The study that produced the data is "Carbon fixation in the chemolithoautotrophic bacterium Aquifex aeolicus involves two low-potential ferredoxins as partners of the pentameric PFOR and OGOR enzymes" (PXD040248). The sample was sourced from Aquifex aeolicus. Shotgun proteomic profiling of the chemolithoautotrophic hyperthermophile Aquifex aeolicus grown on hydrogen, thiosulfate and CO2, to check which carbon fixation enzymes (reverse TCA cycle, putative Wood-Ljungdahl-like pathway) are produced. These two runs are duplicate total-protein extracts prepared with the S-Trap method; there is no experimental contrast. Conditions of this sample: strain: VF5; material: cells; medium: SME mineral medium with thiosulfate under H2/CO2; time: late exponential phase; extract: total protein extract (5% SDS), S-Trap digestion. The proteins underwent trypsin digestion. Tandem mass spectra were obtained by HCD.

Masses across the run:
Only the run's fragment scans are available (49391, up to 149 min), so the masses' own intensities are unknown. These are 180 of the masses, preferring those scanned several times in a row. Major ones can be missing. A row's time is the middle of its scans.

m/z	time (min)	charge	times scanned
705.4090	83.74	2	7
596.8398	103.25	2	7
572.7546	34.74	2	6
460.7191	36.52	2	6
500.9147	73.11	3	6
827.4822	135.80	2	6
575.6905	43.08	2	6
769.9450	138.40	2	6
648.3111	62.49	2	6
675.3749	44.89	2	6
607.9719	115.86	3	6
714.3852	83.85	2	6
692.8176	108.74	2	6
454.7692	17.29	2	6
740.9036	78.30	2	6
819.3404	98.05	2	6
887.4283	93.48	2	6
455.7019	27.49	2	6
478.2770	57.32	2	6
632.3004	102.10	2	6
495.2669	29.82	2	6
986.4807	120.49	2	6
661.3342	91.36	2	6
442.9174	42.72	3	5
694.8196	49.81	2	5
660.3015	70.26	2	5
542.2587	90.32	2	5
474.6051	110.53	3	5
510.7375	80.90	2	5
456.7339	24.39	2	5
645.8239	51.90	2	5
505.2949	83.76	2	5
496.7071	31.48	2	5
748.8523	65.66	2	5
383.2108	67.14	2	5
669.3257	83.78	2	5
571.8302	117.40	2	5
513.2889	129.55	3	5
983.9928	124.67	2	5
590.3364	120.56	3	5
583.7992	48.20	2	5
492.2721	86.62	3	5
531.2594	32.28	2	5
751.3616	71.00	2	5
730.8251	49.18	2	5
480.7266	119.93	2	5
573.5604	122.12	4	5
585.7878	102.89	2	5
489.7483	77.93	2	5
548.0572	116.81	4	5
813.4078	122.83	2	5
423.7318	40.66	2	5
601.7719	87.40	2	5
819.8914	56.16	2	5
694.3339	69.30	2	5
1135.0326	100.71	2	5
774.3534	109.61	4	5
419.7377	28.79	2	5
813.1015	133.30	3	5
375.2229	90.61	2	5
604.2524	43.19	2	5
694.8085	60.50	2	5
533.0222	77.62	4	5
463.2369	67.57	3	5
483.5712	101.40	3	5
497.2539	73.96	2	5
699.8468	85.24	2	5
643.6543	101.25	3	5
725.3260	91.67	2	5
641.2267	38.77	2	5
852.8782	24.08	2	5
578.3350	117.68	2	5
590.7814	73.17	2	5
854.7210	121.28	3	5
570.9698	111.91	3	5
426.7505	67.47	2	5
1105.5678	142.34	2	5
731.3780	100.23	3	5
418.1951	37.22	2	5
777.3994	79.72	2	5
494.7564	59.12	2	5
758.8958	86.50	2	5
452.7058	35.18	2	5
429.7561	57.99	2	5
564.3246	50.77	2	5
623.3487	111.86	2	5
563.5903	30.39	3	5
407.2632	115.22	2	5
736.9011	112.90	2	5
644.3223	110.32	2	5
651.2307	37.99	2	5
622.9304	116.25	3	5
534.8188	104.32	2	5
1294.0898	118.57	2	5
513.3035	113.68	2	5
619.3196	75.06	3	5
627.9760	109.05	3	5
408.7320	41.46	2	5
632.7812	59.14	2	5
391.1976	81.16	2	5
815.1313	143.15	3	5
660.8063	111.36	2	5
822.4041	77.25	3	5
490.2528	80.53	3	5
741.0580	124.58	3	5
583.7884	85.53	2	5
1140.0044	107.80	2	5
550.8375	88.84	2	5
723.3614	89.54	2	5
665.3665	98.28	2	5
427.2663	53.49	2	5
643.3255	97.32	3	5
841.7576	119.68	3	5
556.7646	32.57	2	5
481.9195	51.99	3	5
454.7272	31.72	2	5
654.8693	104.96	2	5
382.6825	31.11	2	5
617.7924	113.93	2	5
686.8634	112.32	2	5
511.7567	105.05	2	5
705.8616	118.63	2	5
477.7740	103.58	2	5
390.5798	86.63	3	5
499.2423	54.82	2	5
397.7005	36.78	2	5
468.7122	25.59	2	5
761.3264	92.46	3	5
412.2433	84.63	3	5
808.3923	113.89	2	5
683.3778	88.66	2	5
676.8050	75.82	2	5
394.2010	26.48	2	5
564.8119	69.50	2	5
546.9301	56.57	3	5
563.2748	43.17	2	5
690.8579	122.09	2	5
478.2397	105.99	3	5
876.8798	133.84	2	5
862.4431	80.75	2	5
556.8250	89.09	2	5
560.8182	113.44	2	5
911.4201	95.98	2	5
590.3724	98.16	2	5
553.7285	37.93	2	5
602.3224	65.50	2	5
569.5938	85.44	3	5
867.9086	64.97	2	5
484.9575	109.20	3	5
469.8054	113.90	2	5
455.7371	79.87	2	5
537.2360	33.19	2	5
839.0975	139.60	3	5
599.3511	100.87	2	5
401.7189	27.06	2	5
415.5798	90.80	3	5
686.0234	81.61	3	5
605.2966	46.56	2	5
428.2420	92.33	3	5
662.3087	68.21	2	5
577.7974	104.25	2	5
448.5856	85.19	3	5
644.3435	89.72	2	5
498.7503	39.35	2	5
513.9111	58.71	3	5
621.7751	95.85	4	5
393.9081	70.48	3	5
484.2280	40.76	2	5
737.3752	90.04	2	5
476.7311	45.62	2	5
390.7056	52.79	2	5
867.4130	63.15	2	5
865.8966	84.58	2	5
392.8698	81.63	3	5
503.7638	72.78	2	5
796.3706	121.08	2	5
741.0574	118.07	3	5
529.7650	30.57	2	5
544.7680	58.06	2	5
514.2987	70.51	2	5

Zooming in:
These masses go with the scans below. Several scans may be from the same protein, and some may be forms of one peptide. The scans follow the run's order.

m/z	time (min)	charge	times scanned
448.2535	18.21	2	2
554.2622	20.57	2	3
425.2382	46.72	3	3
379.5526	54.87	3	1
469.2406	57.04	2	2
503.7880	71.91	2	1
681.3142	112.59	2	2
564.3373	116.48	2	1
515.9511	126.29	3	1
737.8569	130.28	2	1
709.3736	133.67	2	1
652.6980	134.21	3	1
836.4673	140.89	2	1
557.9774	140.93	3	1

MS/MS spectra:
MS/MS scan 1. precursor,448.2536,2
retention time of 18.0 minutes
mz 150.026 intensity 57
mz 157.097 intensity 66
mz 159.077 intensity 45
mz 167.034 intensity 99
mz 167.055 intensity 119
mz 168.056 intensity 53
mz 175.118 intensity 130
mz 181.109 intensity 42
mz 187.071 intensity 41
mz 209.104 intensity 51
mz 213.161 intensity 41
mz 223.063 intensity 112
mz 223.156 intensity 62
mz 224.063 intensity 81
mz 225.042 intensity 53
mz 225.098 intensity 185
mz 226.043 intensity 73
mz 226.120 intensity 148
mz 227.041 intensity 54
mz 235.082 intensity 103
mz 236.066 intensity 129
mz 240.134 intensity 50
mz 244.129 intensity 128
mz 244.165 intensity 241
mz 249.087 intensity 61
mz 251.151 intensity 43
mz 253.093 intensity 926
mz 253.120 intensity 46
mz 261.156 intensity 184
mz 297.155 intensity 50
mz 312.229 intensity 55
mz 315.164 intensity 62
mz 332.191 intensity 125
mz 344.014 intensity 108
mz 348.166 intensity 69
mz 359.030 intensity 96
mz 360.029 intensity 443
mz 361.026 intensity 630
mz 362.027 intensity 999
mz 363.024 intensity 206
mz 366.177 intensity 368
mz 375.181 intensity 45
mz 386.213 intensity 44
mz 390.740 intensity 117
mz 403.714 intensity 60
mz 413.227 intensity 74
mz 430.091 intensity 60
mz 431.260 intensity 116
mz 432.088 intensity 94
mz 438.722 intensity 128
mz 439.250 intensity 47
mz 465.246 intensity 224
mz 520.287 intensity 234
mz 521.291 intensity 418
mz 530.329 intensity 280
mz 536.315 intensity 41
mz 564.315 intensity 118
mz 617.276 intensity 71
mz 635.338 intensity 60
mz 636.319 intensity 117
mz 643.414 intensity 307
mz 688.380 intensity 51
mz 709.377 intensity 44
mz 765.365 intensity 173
Possible sequences:
  DHIVVANK: high
Assignments: 225.098 = a2, 235.082 = b2-H2O, 244.129 = y2-NH3, 253.093 = b2, 261.156 = y2, 312.229 = internal IVV, 315.164 = y3-NH3, 332.191 = y3, 348.166 = b3-H2O, 366.177 = b3, 390.740 = y7 2+, 431.260 = y4, 439.250 = precursor-H2O 2+, 465.246 = b4, 530.329 = y5, 564.315 = b5, 643.414 = y6

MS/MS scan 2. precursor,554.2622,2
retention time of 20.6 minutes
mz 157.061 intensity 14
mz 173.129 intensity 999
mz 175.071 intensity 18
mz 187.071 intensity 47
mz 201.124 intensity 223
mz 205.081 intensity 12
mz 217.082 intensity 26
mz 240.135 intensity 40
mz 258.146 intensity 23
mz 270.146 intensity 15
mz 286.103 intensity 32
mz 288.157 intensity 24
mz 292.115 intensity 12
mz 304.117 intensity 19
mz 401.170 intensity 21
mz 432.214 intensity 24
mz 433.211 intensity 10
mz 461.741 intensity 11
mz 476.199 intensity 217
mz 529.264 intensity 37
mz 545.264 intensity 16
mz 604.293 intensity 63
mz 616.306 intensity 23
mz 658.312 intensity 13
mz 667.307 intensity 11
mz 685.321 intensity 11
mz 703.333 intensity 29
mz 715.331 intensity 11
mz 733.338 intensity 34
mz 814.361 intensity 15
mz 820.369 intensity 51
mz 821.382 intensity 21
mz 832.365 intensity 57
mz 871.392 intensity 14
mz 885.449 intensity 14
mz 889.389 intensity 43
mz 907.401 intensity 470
Possible sequences:
  SISSEKPSSEG: high
Assignments: 157.061 = internal SS-H2O, 173.129 = a2, 175.071 = internal SS, 187.071 = y2-H2O, 201.124 = b2, 205.081 = y2, 217.082 = internal SE, 240.135 = internal EK-H2O, 258.146 = internal EK, 270.146 = b3-H2O, 286.103 = internal SSE-H2O, 288.157 = b3, 292.115 = y3, 304.117 = internal SSE, 401.170 = internal PSSE, 476.199 = y5, 604.293 = y6, 715.331 = y7-H2O, 733.338 = y7, 820.369 = y8, 889.389 = y9-H2O, 907.401 = y9

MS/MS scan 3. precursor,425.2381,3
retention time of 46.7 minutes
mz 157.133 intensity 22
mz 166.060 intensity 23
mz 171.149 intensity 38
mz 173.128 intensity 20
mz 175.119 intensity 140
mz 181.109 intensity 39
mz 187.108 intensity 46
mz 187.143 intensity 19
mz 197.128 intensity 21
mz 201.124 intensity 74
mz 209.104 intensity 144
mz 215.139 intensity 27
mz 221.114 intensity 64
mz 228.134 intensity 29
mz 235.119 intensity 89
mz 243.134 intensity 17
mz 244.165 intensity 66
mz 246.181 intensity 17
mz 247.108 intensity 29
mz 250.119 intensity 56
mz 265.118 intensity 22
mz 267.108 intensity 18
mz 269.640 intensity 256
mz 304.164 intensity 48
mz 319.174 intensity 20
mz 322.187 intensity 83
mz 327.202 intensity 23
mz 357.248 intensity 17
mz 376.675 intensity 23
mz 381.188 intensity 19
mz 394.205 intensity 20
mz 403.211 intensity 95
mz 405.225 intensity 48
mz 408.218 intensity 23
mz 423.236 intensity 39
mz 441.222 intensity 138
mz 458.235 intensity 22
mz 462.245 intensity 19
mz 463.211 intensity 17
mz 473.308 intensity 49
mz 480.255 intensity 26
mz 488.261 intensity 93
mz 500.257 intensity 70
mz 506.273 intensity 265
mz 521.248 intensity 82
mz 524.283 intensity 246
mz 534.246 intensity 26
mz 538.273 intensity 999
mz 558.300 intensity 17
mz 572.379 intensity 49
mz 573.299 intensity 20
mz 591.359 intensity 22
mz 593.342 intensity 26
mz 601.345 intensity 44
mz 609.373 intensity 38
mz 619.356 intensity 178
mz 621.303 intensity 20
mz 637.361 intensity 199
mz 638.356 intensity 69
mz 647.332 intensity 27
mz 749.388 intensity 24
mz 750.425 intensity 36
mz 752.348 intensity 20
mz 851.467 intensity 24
Possible sequences:
  HAITTIVPHER: high
Assignments: 175.119 = y1, 181.109 = a2, 187.143 = internal IT-CO, 197.128 = internal VP, 209.104 = b2, 215.139 = internal IT, 221.114 = y3 2+, 235.119 = internal PH, 267.108 = internal HE, 269.640 = y4 2+, 304.164 = y2, 319.174 = y5 2+, 322.187 = b3, 405.225 = b4-H2O, 423.236 = b4, 441.222 = y3, 506.273 = b5-H2O, 521.248 = y4-NH3, 524.283 = b5, 538.273 = y4, 609.373 = a6, 619.356 = b6-H2O, 637.361 = b6, 750.425 = y6, 851.467 = y7

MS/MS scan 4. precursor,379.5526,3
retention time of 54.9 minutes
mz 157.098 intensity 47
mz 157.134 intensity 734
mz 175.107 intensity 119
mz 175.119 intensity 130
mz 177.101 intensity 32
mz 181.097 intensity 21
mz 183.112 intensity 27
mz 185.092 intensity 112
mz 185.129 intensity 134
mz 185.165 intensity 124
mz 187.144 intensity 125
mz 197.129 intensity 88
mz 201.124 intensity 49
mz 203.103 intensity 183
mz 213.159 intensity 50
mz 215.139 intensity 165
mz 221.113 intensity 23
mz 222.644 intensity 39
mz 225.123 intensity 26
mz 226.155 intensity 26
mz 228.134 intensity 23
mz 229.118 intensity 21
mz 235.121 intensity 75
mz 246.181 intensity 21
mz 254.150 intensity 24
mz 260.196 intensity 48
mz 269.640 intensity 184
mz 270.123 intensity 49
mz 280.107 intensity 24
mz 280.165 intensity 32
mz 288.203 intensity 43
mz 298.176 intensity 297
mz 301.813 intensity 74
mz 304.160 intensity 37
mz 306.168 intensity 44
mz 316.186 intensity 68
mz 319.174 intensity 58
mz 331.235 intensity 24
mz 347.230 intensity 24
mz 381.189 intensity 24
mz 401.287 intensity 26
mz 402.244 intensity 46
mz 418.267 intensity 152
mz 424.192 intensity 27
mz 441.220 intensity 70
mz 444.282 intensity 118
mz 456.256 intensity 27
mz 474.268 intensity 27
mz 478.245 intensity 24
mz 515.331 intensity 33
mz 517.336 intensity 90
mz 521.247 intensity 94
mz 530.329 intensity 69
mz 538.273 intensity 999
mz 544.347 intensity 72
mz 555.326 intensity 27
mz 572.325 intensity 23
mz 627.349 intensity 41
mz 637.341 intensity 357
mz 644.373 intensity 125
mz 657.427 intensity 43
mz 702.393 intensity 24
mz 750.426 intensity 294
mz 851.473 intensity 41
Against scan 3, this peptide measures about 137.06 Da lighter. The peaks in common include that scan's y2, y3, y3 2+, y4, y4 2+, y5 2+, y6 and y7. Moved by the same mass: that scan's b3 to 185.129 (b2 here).
Possible sequences:
  AITTIVPHER: high
Assignments: 157.134 = a2, 175.107 = internal TT-CO, 175.119 = y1, 185.092 = internal TT-H2O, 185.129 = b2, 185.165 = internal IV-CO, 187.144 = internal IT-CO, 197.129 = internal VP, 203.103 = internal TT, 213.159 = internal IV, 215.139 = internal IT, 221.113 = y3 2+, 235.121 = internal PH, 269.640 = y4 2+, 298.176 = internal ITT-H2O, 304.160 = y2, 316.186 = internal ITT, 319.174 = y5 2+, 424.192 = y3-NH3, 441.220 = y3, 521.247 = y4-NH3, 538.273 = y4, 637.341 = y5, 750.426 = y6, 851.473 = y7

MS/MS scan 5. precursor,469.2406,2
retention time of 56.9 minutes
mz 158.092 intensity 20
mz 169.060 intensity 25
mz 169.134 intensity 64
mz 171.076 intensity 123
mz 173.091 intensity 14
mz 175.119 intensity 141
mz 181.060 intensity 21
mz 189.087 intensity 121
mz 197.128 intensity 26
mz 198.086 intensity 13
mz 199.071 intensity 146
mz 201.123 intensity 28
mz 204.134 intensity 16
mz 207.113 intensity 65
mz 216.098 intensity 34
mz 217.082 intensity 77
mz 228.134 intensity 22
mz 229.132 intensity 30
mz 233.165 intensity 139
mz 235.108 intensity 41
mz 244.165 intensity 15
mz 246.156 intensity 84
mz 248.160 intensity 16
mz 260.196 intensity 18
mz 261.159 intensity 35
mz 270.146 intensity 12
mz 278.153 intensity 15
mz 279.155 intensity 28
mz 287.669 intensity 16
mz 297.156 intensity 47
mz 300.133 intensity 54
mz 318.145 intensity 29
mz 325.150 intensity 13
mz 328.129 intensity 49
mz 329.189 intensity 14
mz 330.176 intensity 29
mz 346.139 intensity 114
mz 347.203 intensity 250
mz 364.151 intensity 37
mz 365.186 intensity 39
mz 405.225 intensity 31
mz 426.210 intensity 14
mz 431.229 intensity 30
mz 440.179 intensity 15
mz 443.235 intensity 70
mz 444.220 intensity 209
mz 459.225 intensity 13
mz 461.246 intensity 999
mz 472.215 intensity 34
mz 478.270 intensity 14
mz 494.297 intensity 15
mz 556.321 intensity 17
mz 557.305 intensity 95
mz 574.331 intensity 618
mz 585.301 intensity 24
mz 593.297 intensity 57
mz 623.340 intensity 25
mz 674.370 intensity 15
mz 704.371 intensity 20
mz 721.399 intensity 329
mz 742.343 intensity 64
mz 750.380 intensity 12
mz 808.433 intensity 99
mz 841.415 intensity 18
Possible sequences:
  ESFLNTAR: high
Assignments: 158.092 = y1-NH3, 173.091 = internal TA, 175.119 = y1, 189.087 = a2, 198.086 = internal NT-H2O, 199.071 = b2-H2O, 207.113 = internal SF-CO, 216.098 = internal NT, 217.082 = b2, 228.134 = internal LN, 229.132 = y2-NH3, 233.165 = internal FL-CO, 235.108 = internal SF, 246.156 = y2, 261.159 = internal FL, 279.155 = y5-NH3 2+, 287.669 = y5 2+, 329.189 = y3-H2O, 330.176 = y3-NH3, 346.139 = b3-H2O, 347.203 = y3, 364.151 = b3, 443.235 = y4-H2O, 444.220 = y4-NH3, 459.225 = b4-H2O, 461.246 = y4, 556.321 = y5-H2O, 557.305 = y5-NH3, 574.331 = y5, 704.371 = y6-NH3, 721.399 = y6, 808.433 = y7

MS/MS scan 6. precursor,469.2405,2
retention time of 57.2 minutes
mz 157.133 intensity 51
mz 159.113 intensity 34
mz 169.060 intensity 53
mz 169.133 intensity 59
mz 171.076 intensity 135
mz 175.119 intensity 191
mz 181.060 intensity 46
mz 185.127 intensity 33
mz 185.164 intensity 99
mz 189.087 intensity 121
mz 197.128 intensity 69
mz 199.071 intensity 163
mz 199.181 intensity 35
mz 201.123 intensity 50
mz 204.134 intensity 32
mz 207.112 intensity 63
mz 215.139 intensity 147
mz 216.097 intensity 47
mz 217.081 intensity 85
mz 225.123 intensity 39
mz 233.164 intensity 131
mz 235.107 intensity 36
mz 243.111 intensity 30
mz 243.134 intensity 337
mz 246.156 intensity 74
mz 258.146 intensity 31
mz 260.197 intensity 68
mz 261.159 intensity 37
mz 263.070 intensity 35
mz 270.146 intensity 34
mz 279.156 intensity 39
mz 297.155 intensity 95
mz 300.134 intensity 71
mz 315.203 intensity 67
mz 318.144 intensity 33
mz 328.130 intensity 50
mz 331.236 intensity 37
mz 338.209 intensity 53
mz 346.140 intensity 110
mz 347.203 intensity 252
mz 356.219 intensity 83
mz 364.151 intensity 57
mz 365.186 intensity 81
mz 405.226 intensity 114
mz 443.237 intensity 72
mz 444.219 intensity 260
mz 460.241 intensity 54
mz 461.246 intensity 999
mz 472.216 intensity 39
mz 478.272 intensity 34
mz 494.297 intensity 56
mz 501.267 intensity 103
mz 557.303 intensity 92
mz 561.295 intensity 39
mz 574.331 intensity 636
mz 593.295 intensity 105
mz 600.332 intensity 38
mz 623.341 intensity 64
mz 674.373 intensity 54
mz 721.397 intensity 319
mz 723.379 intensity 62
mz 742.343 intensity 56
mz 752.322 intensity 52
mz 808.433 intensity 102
The same precursor as scan 5 and at about the same time. Recurring here: that scan's b3, y1, y2, y3, y4, y5, y6 and y7.
Possible sequences:
  ESFLNTAR: high
Assignments: 175.119 = y1, 189.087 = a2, 199.071 = b2-H2O, 207.112 = internal SF-CO, 216.097 = internal NT, 217.081 = b2, 233.164 = internal FL-CO, 235.107 = internal SF, 246.156 = y2, 261.159 = internal FL, 279.156 = y5-NH3 2+, 346.140 = b3-H2O, 347.203 = y3, 364.151 = b3, 443.237 = y4-H2O, 444.219 = y4-NH3, 461.246 = y4, 557.303 = y5-NH3, 574.331 = y5, 721.397 = y6, 808.433 = y7

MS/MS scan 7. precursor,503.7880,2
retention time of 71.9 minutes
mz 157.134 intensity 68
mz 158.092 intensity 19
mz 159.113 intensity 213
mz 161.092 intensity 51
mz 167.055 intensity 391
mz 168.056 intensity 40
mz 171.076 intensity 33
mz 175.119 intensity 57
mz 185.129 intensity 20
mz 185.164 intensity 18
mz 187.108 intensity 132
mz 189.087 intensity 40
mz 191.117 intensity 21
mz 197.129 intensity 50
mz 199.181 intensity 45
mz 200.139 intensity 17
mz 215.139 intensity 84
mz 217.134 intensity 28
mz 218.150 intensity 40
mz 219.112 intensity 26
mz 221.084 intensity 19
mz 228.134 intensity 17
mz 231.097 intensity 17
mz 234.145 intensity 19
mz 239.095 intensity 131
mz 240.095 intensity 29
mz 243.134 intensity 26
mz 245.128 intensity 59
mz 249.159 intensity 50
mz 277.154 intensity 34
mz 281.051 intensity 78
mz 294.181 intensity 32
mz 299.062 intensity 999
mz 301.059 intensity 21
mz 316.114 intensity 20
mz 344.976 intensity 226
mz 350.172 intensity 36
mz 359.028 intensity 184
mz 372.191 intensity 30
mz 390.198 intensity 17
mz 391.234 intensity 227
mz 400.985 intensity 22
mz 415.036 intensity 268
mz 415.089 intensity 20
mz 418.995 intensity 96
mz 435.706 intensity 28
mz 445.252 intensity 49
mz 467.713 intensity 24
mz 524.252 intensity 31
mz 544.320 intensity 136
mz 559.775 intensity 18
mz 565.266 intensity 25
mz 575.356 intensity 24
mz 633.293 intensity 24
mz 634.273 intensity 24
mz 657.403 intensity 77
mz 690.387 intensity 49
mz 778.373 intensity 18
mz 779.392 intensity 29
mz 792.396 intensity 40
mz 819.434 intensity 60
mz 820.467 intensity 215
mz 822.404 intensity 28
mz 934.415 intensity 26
Possible sequences:
  SVYLVNGVR: high
Assignments: 158.092 = y1-NH3, 159.113 = a2, 175.119 = y1, 187.108 = b2, 350.172 = b3, 445.252 = y4, 544.320 = y5, 657.403 = y6, 820.467 = y7

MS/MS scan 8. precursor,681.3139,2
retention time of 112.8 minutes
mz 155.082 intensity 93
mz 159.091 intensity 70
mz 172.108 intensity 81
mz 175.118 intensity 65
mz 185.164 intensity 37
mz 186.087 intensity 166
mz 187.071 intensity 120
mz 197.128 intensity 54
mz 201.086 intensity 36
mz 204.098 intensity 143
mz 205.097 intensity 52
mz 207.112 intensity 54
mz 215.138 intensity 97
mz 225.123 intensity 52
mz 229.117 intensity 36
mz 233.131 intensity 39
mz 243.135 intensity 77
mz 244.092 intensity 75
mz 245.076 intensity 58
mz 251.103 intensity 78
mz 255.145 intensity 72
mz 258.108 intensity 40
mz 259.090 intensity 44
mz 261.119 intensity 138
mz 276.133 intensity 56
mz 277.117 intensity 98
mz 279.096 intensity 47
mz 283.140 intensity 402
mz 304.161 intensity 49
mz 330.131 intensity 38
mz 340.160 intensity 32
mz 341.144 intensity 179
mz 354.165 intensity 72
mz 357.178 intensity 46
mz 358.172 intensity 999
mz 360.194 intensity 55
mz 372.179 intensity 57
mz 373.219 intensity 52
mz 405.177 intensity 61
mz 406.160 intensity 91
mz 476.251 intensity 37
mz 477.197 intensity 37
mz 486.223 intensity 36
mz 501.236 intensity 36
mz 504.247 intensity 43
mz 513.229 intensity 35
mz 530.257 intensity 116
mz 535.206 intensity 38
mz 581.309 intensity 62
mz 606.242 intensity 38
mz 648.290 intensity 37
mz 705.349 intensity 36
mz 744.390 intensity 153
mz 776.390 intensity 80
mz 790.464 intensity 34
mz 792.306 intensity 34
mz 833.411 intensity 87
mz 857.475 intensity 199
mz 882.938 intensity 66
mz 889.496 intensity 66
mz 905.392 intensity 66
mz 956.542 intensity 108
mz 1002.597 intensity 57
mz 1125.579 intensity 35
Possible sequences:
  EIEFEEAGVPGQG: high
Assignments: 186.087 = y2-H2O, 187.071 = y2-NH3, 204.098 = y2, 215.138 = a2, 225.123 = b2-H2O, 243.135 = b2, 244.092 = y3-NH3, 258.108 = internal EAG, 261.119 = y3, 283.140 = internal PGQ, 330.131 = internal EEA, 340.160 = y4-H2O, 341.144 = y4-NH3, 354.165 = b3-H2O, 357.178 = internal EAGV, 358.172 = y4, 372.179 = b3, 406.160 = internal EFE, 477.197 = internal FEEA, 501.236 = b4-H2O, 535.206 = internal EFEE, 648.290 = b5, 905.392 = b8

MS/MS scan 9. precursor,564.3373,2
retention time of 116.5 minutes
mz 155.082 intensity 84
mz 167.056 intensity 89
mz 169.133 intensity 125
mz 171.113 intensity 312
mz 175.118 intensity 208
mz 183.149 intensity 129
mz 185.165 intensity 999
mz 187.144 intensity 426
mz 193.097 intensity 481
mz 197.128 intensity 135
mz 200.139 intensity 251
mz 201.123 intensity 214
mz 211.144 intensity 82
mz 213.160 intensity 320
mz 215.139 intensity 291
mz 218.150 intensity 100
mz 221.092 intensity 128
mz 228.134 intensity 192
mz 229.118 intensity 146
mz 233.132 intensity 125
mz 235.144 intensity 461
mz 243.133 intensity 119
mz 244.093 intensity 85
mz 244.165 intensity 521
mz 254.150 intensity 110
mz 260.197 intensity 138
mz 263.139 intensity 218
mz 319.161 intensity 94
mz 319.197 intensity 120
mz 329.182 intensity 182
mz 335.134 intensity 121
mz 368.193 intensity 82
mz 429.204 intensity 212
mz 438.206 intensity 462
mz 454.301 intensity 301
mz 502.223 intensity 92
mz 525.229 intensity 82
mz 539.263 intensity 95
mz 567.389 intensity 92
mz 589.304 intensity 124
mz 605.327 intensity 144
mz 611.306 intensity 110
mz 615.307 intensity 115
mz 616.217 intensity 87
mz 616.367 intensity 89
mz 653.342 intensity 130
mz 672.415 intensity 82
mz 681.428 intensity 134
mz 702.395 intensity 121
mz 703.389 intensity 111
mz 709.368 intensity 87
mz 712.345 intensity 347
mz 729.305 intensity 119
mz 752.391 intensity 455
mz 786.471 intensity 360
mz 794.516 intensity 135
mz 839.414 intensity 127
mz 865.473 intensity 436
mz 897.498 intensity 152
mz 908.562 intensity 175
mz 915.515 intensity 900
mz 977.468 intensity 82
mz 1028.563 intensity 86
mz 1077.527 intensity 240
Possible sequences:
  VIEGINELLK: fairly high
Assignments: 185.165 = a2, 213.160 = b2, 260.197 = y2, 616.367 = y5, 786.471 = y7, 897.498 = y8-H2O, 915.515 = y8
Further peaks fit a co-eluting peptide: GITINITHVEYETAK (3+), giving 171.113 = b2, 218.150 = y2, 319.197 = y3, 611.306 = y5, 839.414 = y7, 1077.527 = y9

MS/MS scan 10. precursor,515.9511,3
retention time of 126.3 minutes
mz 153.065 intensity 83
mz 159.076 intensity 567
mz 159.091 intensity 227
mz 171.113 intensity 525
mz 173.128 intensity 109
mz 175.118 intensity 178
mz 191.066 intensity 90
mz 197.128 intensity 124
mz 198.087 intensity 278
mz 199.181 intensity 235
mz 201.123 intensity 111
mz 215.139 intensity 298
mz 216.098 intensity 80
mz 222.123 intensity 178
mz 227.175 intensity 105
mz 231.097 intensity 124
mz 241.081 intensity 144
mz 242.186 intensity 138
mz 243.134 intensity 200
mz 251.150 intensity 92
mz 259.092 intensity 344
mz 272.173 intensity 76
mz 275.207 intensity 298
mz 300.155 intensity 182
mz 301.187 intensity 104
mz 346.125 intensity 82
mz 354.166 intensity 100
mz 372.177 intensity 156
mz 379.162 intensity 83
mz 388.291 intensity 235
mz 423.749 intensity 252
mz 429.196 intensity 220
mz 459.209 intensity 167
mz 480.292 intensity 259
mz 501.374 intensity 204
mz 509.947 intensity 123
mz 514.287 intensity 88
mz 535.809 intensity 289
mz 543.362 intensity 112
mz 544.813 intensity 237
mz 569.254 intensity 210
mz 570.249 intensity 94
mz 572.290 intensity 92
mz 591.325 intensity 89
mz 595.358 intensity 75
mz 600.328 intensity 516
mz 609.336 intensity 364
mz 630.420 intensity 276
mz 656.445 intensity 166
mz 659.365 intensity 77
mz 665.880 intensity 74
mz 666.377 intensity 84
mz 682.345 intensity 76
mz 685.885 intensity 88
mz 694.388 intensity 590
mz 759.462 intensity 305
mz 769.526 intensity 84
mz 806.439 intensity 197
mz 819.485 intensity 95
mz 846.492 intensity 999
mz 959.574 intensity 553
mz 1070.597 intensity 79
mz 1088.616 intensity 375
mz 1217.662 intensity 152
Possible sequences:
  GTGLEELSEEILKK: high
Assignments: 159.076 = b2, 171.113 = internal GL, 173.128 = internal LS-CO, 198.087 = b3-H2O, 199.181 = internal IL-CO, 201.123 = internal LS, 215.139 = internal LE-CO, 216.098 = b3, 227.175 = internal IL, 231.097 = internal EE-CO, 241.081 = internal EE-H2O, 242.186 = internal LK, 243.134 = internal LE, 259.092 = internal EE, 275.207 = y2, 300.155 = internal GLE, 346.125 = internal SEE, 354.166 = internal LEE-H2O, 372.177 = internal LEE, 388.291 = y3, 423.749 = y7 2+, 429.196 = internal GLEE, 459.209 = internal EELS, 480.292 = y8 2+, 501.374 = y4, 509.947 = precursor-H2O 3+, 535.809 = y9-H2O 2+, 544.813 = y9 2+, 569.254 = b6-H2O, 600.328 = y10-H2O 2+, 609.336 = y10 2+, 630.420 = y5, 665.880 = y11 2+, 666.377 = y11 2+ iso1, 682.345 = b7-H2O, 694.388 = y12 2+, 759.462 = y6, 846.492 = y7, 959.574 = y8, 1070.597 = y9-H2O, 1088.616 = y9, 1217.662 = y10

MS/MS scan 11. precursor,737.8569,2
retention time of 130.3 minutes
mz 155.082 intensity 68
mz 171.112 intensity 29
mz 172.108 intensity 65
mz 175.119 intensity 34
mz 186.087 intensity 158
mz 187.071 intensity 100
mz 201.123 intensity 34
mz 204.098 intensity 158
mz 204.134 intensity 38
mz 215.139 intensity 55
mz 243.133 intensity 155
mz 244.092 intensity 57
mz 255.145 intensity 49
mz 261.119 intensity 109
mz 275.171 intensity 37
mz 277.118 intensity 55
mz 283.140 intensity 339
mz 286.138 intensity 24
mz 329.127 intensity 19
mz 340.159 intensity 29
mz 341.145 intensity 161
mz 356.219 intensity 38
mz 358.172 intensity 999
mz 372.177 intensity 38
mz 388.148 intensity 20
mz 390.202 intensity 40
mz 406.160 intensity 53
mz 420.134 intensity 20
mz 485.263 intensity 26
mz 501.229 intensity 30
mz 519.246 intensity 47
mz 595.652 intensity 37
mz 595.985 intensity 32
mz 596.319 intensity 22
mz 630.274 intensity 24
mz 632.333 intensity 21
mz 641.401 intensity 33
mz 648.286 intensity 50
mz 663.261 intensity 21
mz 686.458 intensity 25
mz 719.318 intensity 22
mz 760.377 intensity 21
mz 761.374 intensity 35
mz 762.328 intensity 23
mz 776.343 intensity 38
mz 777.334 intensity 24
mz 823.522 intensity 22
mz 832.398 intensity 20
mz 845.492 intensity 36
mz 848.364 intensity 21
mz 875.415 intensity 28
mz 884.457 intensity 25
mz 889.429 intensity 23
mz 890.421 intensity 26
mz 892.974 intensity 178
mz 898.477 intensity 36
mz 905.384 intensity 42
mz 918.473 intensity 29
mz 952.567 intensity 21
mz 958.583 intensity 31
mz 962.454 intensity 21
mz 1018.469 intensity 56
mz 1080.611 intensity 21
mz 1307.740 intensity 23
Against scan 8, the neutral mass is about 113.09 Da heavier. Shared peaks include that scan's y2, y3 and y4. Moved by the same mass: that scan's b2 to 356.219 (b3 here), b3 to 485.263 (b4 here), b5 to 761.374 (b6 here), b8 to 1018.469 (b9 here).
Possible sequences:
  LEIEFEEAGVPGQG: high
Assignments: 155.082 = internal PG, 186.087 = y2-H2O, 187.071 = y2-NH3, 204.098 = y2, 215.139 = a2, 243.133 = b2, 244.092 = y3-NH3, 261.119 = y3, 277.118 = internal EF, 283.140 = internal PGQ, 340.159 = y4-H2O, 341.145 = y4-NH3, 356.219 = b3, 358.172 = y4, 372.177 = internal EIE, 388.148 = internal EFE-H2O, 390.202 = internal IEF, 406.160 = internal EFE, 485.263 = b4, 519.246 = internal EIEF, 632.333 = b5, 761.374 = b6, 890.421 = b7, 1018.469 = b9

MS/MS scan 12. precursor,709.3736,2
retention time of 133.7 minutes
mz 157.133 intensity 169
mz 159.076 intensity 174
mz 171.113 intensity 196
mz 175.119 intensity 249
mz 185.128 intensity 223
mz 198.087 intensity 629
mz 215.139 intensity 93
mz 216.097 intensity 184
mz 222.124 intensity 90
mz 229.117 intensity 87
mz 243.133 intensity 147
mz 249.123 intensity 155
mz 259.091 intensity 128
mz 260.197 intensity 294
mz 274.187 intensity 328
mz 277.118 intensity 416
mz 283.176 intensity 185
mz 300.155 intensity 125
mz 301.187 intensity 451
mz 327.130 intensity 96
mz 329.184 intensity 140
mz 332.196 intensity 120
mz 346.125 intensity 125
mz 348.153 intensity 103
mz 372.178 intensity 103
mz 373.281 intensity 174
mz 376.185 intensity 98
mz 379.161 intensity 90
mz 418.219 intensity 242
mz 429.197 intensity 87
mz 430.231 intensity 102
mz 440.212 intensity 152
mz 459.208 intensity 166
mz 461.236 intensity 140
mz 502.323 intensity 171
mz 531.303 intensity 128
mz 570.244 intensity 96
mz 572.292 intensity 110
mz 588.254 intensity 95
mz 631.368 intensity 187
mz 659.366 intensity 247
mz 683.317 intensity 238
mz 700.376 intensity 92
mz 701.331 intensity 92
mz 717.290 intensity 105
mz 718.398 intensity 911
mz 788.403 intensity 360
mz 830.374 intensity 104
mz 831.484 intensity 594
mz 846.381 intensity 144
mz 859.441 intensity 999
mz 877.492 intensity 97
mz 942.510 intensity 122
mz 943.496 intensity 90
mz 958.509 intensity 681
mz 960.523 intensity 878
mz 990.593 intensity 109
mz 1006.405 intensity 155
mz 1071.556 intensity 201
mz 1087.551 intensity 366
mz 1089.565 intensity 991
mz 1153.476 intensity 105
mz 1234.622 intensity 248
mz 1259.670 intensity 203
Against scan 10, the neutral mass is about 128.10 Da lighter. Shared peaks include that scan's b2 and b3. Shifted by that mass: scan 10's y3 to 260.197 (y2 here), y4 to 373.281 (y3 here), y5 to 502.323 (y4 here), y6 to 631.368 (y5 here), y7 to 718.398 (y6 here).
Possible sequences:
  GTGLEELSEEILK: high
Assignments: 159.076 = b2, 171.113 = internal GL, 198.087 = b3-H2O, 215.139 = internal LE-CO, 216.097 = b3, 243.133 = internal LE, 259.091 = internal EE, 260.197 = y2, 300.155 = internal GLE, 301.187 = a4, 329.184 = b4, 346.125 = internal SEE, 372.178 = internal LEE, 373.281 = y3, 429.197 = internal GLEE, 440.212 = b5-H2O, 459.208 = internal EELS, 502.323 = y4, 631.368 = y5, 700.376 = precursor-H2O 2+, 718.398 = y6, 831.484 = y7, 942.510 = y8-H2O, 943.496 = y8-NH3, 960.523 = y8, 1071.556 = y9-H2O, 1089.565 = y9, 1259.670 = y11
Further peaks fit a co-eluting peptide: EKYPEVEVFC[Carbamidomethyl]YYMDVR (3+), giving 175.119 = y1, 274.187 = y2, 683.317 = y5, 846.381 = y6, 1006.405 = y7, 1153.476 = y8

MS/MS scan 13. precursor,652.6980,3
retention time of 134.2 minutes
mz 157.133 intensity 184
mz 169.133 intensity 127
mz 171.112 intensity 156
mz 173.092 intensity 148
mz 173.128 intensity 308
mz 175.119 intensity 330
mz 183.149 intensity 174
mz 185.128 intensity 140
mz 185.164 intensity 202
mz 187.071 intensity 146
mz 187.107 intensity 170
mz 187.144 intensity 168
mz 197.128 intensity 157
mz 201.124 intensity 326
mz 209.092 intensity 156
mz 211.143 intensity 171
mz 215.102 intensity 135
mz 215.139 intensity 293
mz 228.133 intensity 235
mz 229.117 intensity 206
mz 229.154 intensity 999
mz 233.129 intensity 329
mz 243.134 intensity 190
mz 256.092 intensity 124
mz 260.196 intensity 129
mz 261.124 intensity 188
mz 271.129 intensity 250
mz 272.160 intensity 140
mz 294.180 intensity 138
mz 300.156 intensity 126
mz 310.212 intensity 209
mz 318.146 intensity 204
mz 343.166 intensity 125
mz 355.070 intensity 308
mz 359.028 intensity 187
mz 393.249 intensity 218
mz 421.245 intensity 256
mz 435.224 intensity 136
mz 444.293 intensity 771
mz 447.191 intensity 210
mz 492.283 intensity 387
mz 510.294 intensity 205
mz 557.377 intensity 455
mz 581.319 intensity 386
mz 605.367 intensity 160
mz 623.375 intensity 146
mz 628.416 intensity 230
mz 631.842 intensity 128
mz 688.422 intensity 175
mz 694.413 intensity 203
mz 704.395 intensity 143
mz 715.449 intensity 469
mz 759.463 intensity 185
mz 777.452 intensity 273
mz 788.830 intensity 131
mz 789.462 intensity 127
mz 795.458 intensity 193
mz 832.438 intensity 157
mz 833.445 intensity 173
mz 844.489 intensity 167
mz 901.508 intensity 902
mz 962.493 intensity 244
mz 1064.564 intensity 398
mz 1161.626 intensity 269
Possible sequences:
  EPIVAIATPYGESAIGIVR: high
Assignments: 157.133 = internal AI-CO, 171.112 = internal VA, 173.092 = internal AT, 175.119 = y1, 183.149 = internal PI-CO, 185.128 = internal AI, 187.071 = internal GE, 209.092 = b2-H2O, 211.143 = internal PI, 233.129 = internal PY-CO, 261.124 = internal PY, 272.160 = internal SAI, 310.212 = internal PIV, 318.146 = internal PYG, 421.245 = b4-H2O, 444.293 = y4, 447.191 = internal PYGE, 492.283 = b5-H2O, 510.294 = b5, 557.377 = y5, 581.319 = y11 2+, 605.367 = b6-H2O, 623.375 = b6, 628.416 = y6, 631.842 = y12 2+, 694.413 = b7, 715.449 = y7, 777.452 = b8-H2O, 795.458 = b8, 844.489 = y8, 901.508 = y9, 1064.564 = y10, 1161.626 = y11

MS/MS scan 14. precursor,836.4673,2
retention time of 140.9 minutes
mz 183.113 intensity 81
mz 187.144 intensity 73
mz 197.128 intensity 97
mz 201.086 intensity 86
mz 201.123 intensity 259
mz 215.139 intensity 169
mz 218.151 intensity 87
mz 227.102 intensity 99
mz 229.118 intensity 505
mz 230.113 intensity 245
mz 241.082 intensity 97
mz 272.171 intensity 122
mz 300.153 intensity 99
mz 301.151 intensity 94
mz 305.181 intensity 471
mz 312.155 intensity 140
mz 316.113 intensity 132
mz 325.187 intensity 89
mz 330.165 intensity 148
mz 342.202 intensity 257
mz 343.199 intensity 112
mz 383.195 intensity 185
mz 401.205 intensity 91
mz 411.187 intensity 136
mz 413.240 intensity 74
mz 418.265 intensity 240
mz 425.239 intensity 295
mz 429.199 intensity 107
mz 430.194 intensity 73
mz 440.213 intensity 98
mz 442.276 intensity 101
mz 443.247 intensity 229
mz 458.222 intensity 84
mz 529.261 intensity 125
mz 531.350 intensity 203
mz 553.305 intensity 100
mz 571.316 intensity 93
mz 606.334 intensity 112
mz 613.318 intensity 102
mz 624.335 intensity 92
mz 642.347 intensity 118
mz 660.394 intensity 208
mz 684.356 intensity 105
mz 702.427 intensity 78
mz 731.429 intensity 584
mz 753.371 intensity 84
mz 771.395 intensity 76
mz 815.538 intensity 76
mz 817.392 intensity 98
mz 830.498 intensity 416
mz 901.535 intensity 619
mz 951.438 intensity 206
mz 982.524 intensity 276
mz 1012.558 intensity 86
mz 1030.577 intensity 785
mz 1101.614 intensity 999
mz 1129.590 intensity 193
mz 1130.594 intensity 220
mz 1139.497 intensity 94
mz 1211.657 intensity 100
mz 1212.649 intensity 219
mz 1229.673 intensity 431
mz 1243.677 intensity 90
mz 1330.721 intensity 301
Possible sequences:
  LDLTQAEAVAELISAK: fairly high
Assignments: 187.144 = internal LT-CO, 197.128 = internal LT-H2O, 201.086 = internal AE, 201.123 = a2, 215.139 = internal LT, 218.151 = y2, 229.118 = b2, 230.113 = internal TQ, 300.153 = internal EAV, 301.151 = internal TQA, 305.181 = y3, 312.155 = internal DLT-H2O, 325.187 = internal LTQ-H2O, 330.165 = internal DLT, 342.202 = b3, 343.199 = internal LTQ, 413.240 = internal VAEL, 418.265 = y4, 425.239 = b4-H2O, 430.194 = internal TQAE, 443.247 = b4, 458.222 = internal DLTQ, 531.350 = y5, 606.334 = y12-H2O 2+, 624.335 = b6-H2O, 642.347 = b6, 660.394 = y6, 731.429 = y7, 753.371 = b7-H2O, 771.395 = b7, 830.498 = y8, 901.535 = y9, 1012.558 = y10-H2O, 1030.577 = y10, 1101.614 = y11, 1211.657 = y12-H2O, 1212.649 = y12-NH3, 1229.673 = y12, 1330.721 = y13

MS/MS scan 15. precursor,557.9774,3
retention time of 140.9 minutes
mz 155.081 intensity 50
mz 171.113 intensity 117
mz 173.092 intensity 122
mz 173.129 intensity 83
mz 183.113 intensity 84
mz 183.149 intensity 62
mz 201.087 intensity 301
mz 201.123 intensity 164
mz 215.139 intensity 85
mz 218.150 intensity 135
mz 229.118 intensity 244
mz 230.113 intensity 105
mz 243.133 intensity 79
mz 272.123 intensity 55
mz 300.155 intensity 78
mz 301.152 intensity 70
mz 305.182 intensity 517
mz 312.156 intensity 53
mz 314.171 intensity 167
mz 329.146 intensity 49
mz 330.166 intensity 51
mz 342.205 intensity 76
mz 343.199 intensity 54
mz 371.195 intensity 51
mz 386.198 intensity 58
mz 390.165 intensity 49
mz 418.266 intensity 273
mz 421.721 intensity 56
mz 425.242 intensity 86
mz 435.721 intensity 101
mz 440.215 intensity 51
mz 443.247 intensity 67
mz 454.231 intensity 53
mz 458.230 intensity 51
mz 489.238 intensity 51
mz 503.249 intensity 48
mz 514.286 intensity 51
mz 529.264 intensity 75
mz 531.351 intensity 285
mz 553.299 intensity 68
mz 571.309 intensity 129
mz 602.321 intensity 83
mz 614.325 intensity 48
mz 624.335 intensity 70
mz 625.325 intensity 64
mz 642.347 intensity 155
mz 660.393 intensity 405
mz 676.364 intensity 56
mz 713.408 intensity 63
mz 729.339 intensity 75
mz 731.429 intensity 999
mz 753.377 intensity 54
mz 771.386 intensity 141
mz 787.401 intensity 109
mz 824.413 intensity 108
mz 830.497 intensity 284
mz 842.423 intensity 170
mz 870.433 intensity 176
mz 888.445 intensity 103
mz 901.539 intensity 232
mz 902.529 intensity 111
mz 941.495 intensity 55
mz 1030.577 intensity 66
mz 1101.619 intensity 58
The same neutral mass as scan 14, at another charge and at about the same time. Shared peaks include that scan's y4, y5, y6, y7, y8, y9, y10 and y11.
Possible sequences:
  LDLTQAEAVAELISAK: high
Assignments: 171.113 = internal AV, 173.092 = internal AE-CO, 201.087 = internal AE, 201.123 = a2, 215.139 = internal LT, 218.150 = y2, 229.118 = b2, 230.113 = internal TQ, 243.133 = internal EL, 272.123 = internal AEA, 300.155 = internal EAV, 301.152 = internal TQA, 305.182 = y3, 312.156 = internal DLT-H2O, 314.171 = internal AEL, 329.146 = internal QAE, 330.166 = internal DLT, 342.205 = b3, 343.199 = internal LTQ, 371.195 = internal AEAV, 418.266 = y4, 425.242 = b4-H2O, 443.247 = b4, 531.351 = y5, 553.299 = b5-H2O, 571.309 = b5, 624.335 = b6-H2O, 625.325 = b6-NH3, 642.347 = b6, 660.393 = y6, 731.429 = y7, 753.377 = b7-H2O, 771.386 = b7, 824.413 = b8-H2O, 830.497 = y8, 842.423 = b8, 901.539 = y9, 941.495 = b9, 1030.577 = y10, 1101.619 = y11

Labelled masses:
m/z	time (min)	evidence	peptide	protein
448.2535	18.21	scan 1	DHIVVANK	mnmE
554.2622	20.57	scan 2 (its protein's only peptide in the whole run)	SISSEKPSSEG	DUF3467 domain-containing protein (O67051) (rests on one peptide)
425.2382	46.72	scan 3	HAITTIVPHER	hfq
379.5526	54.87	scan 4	AITTIVPHER	hfq
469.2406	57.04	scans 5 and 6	ESFLNTAR	hfq
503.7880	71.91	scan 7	SVYLVNGVR	hfq
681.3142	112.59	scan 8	EIEFEEAGVPGQG	hfq
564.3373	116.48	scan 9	VIEGINELLK	mnmE
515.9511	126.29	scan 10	GTGLEELSEEILKK	mnmE
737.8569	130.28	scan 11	LEIEFEEAGVPGQG	hfq
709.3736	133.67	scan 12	GTGLEELSEEILK	mnmE
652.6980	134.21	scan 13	EPIVAIATPYGESAIGIVR	mnmE
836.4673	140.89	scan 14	LDLTQAEAVAELISAK	mnmE
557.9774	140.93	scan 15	LDLTQAEAVAELISAK	mnmE

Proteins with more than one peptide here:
- Scans 1, 9, 10, 12, 13, 14 and 15: 6 peptides of tRNA modification GTPase MnmE (mnmE, O67030). These scans cover residues 3-21, 120-135, 195-204, 323-330 and 355-368 of its 448 residues.
- Scans 3, 4, 5, 6, 7, 8 and 11: 6 peptides of RNA-binding protein Hfq (hfq, O66512). These scans cover residues 7-14, 21-29 and 56-80 of its 80 residues.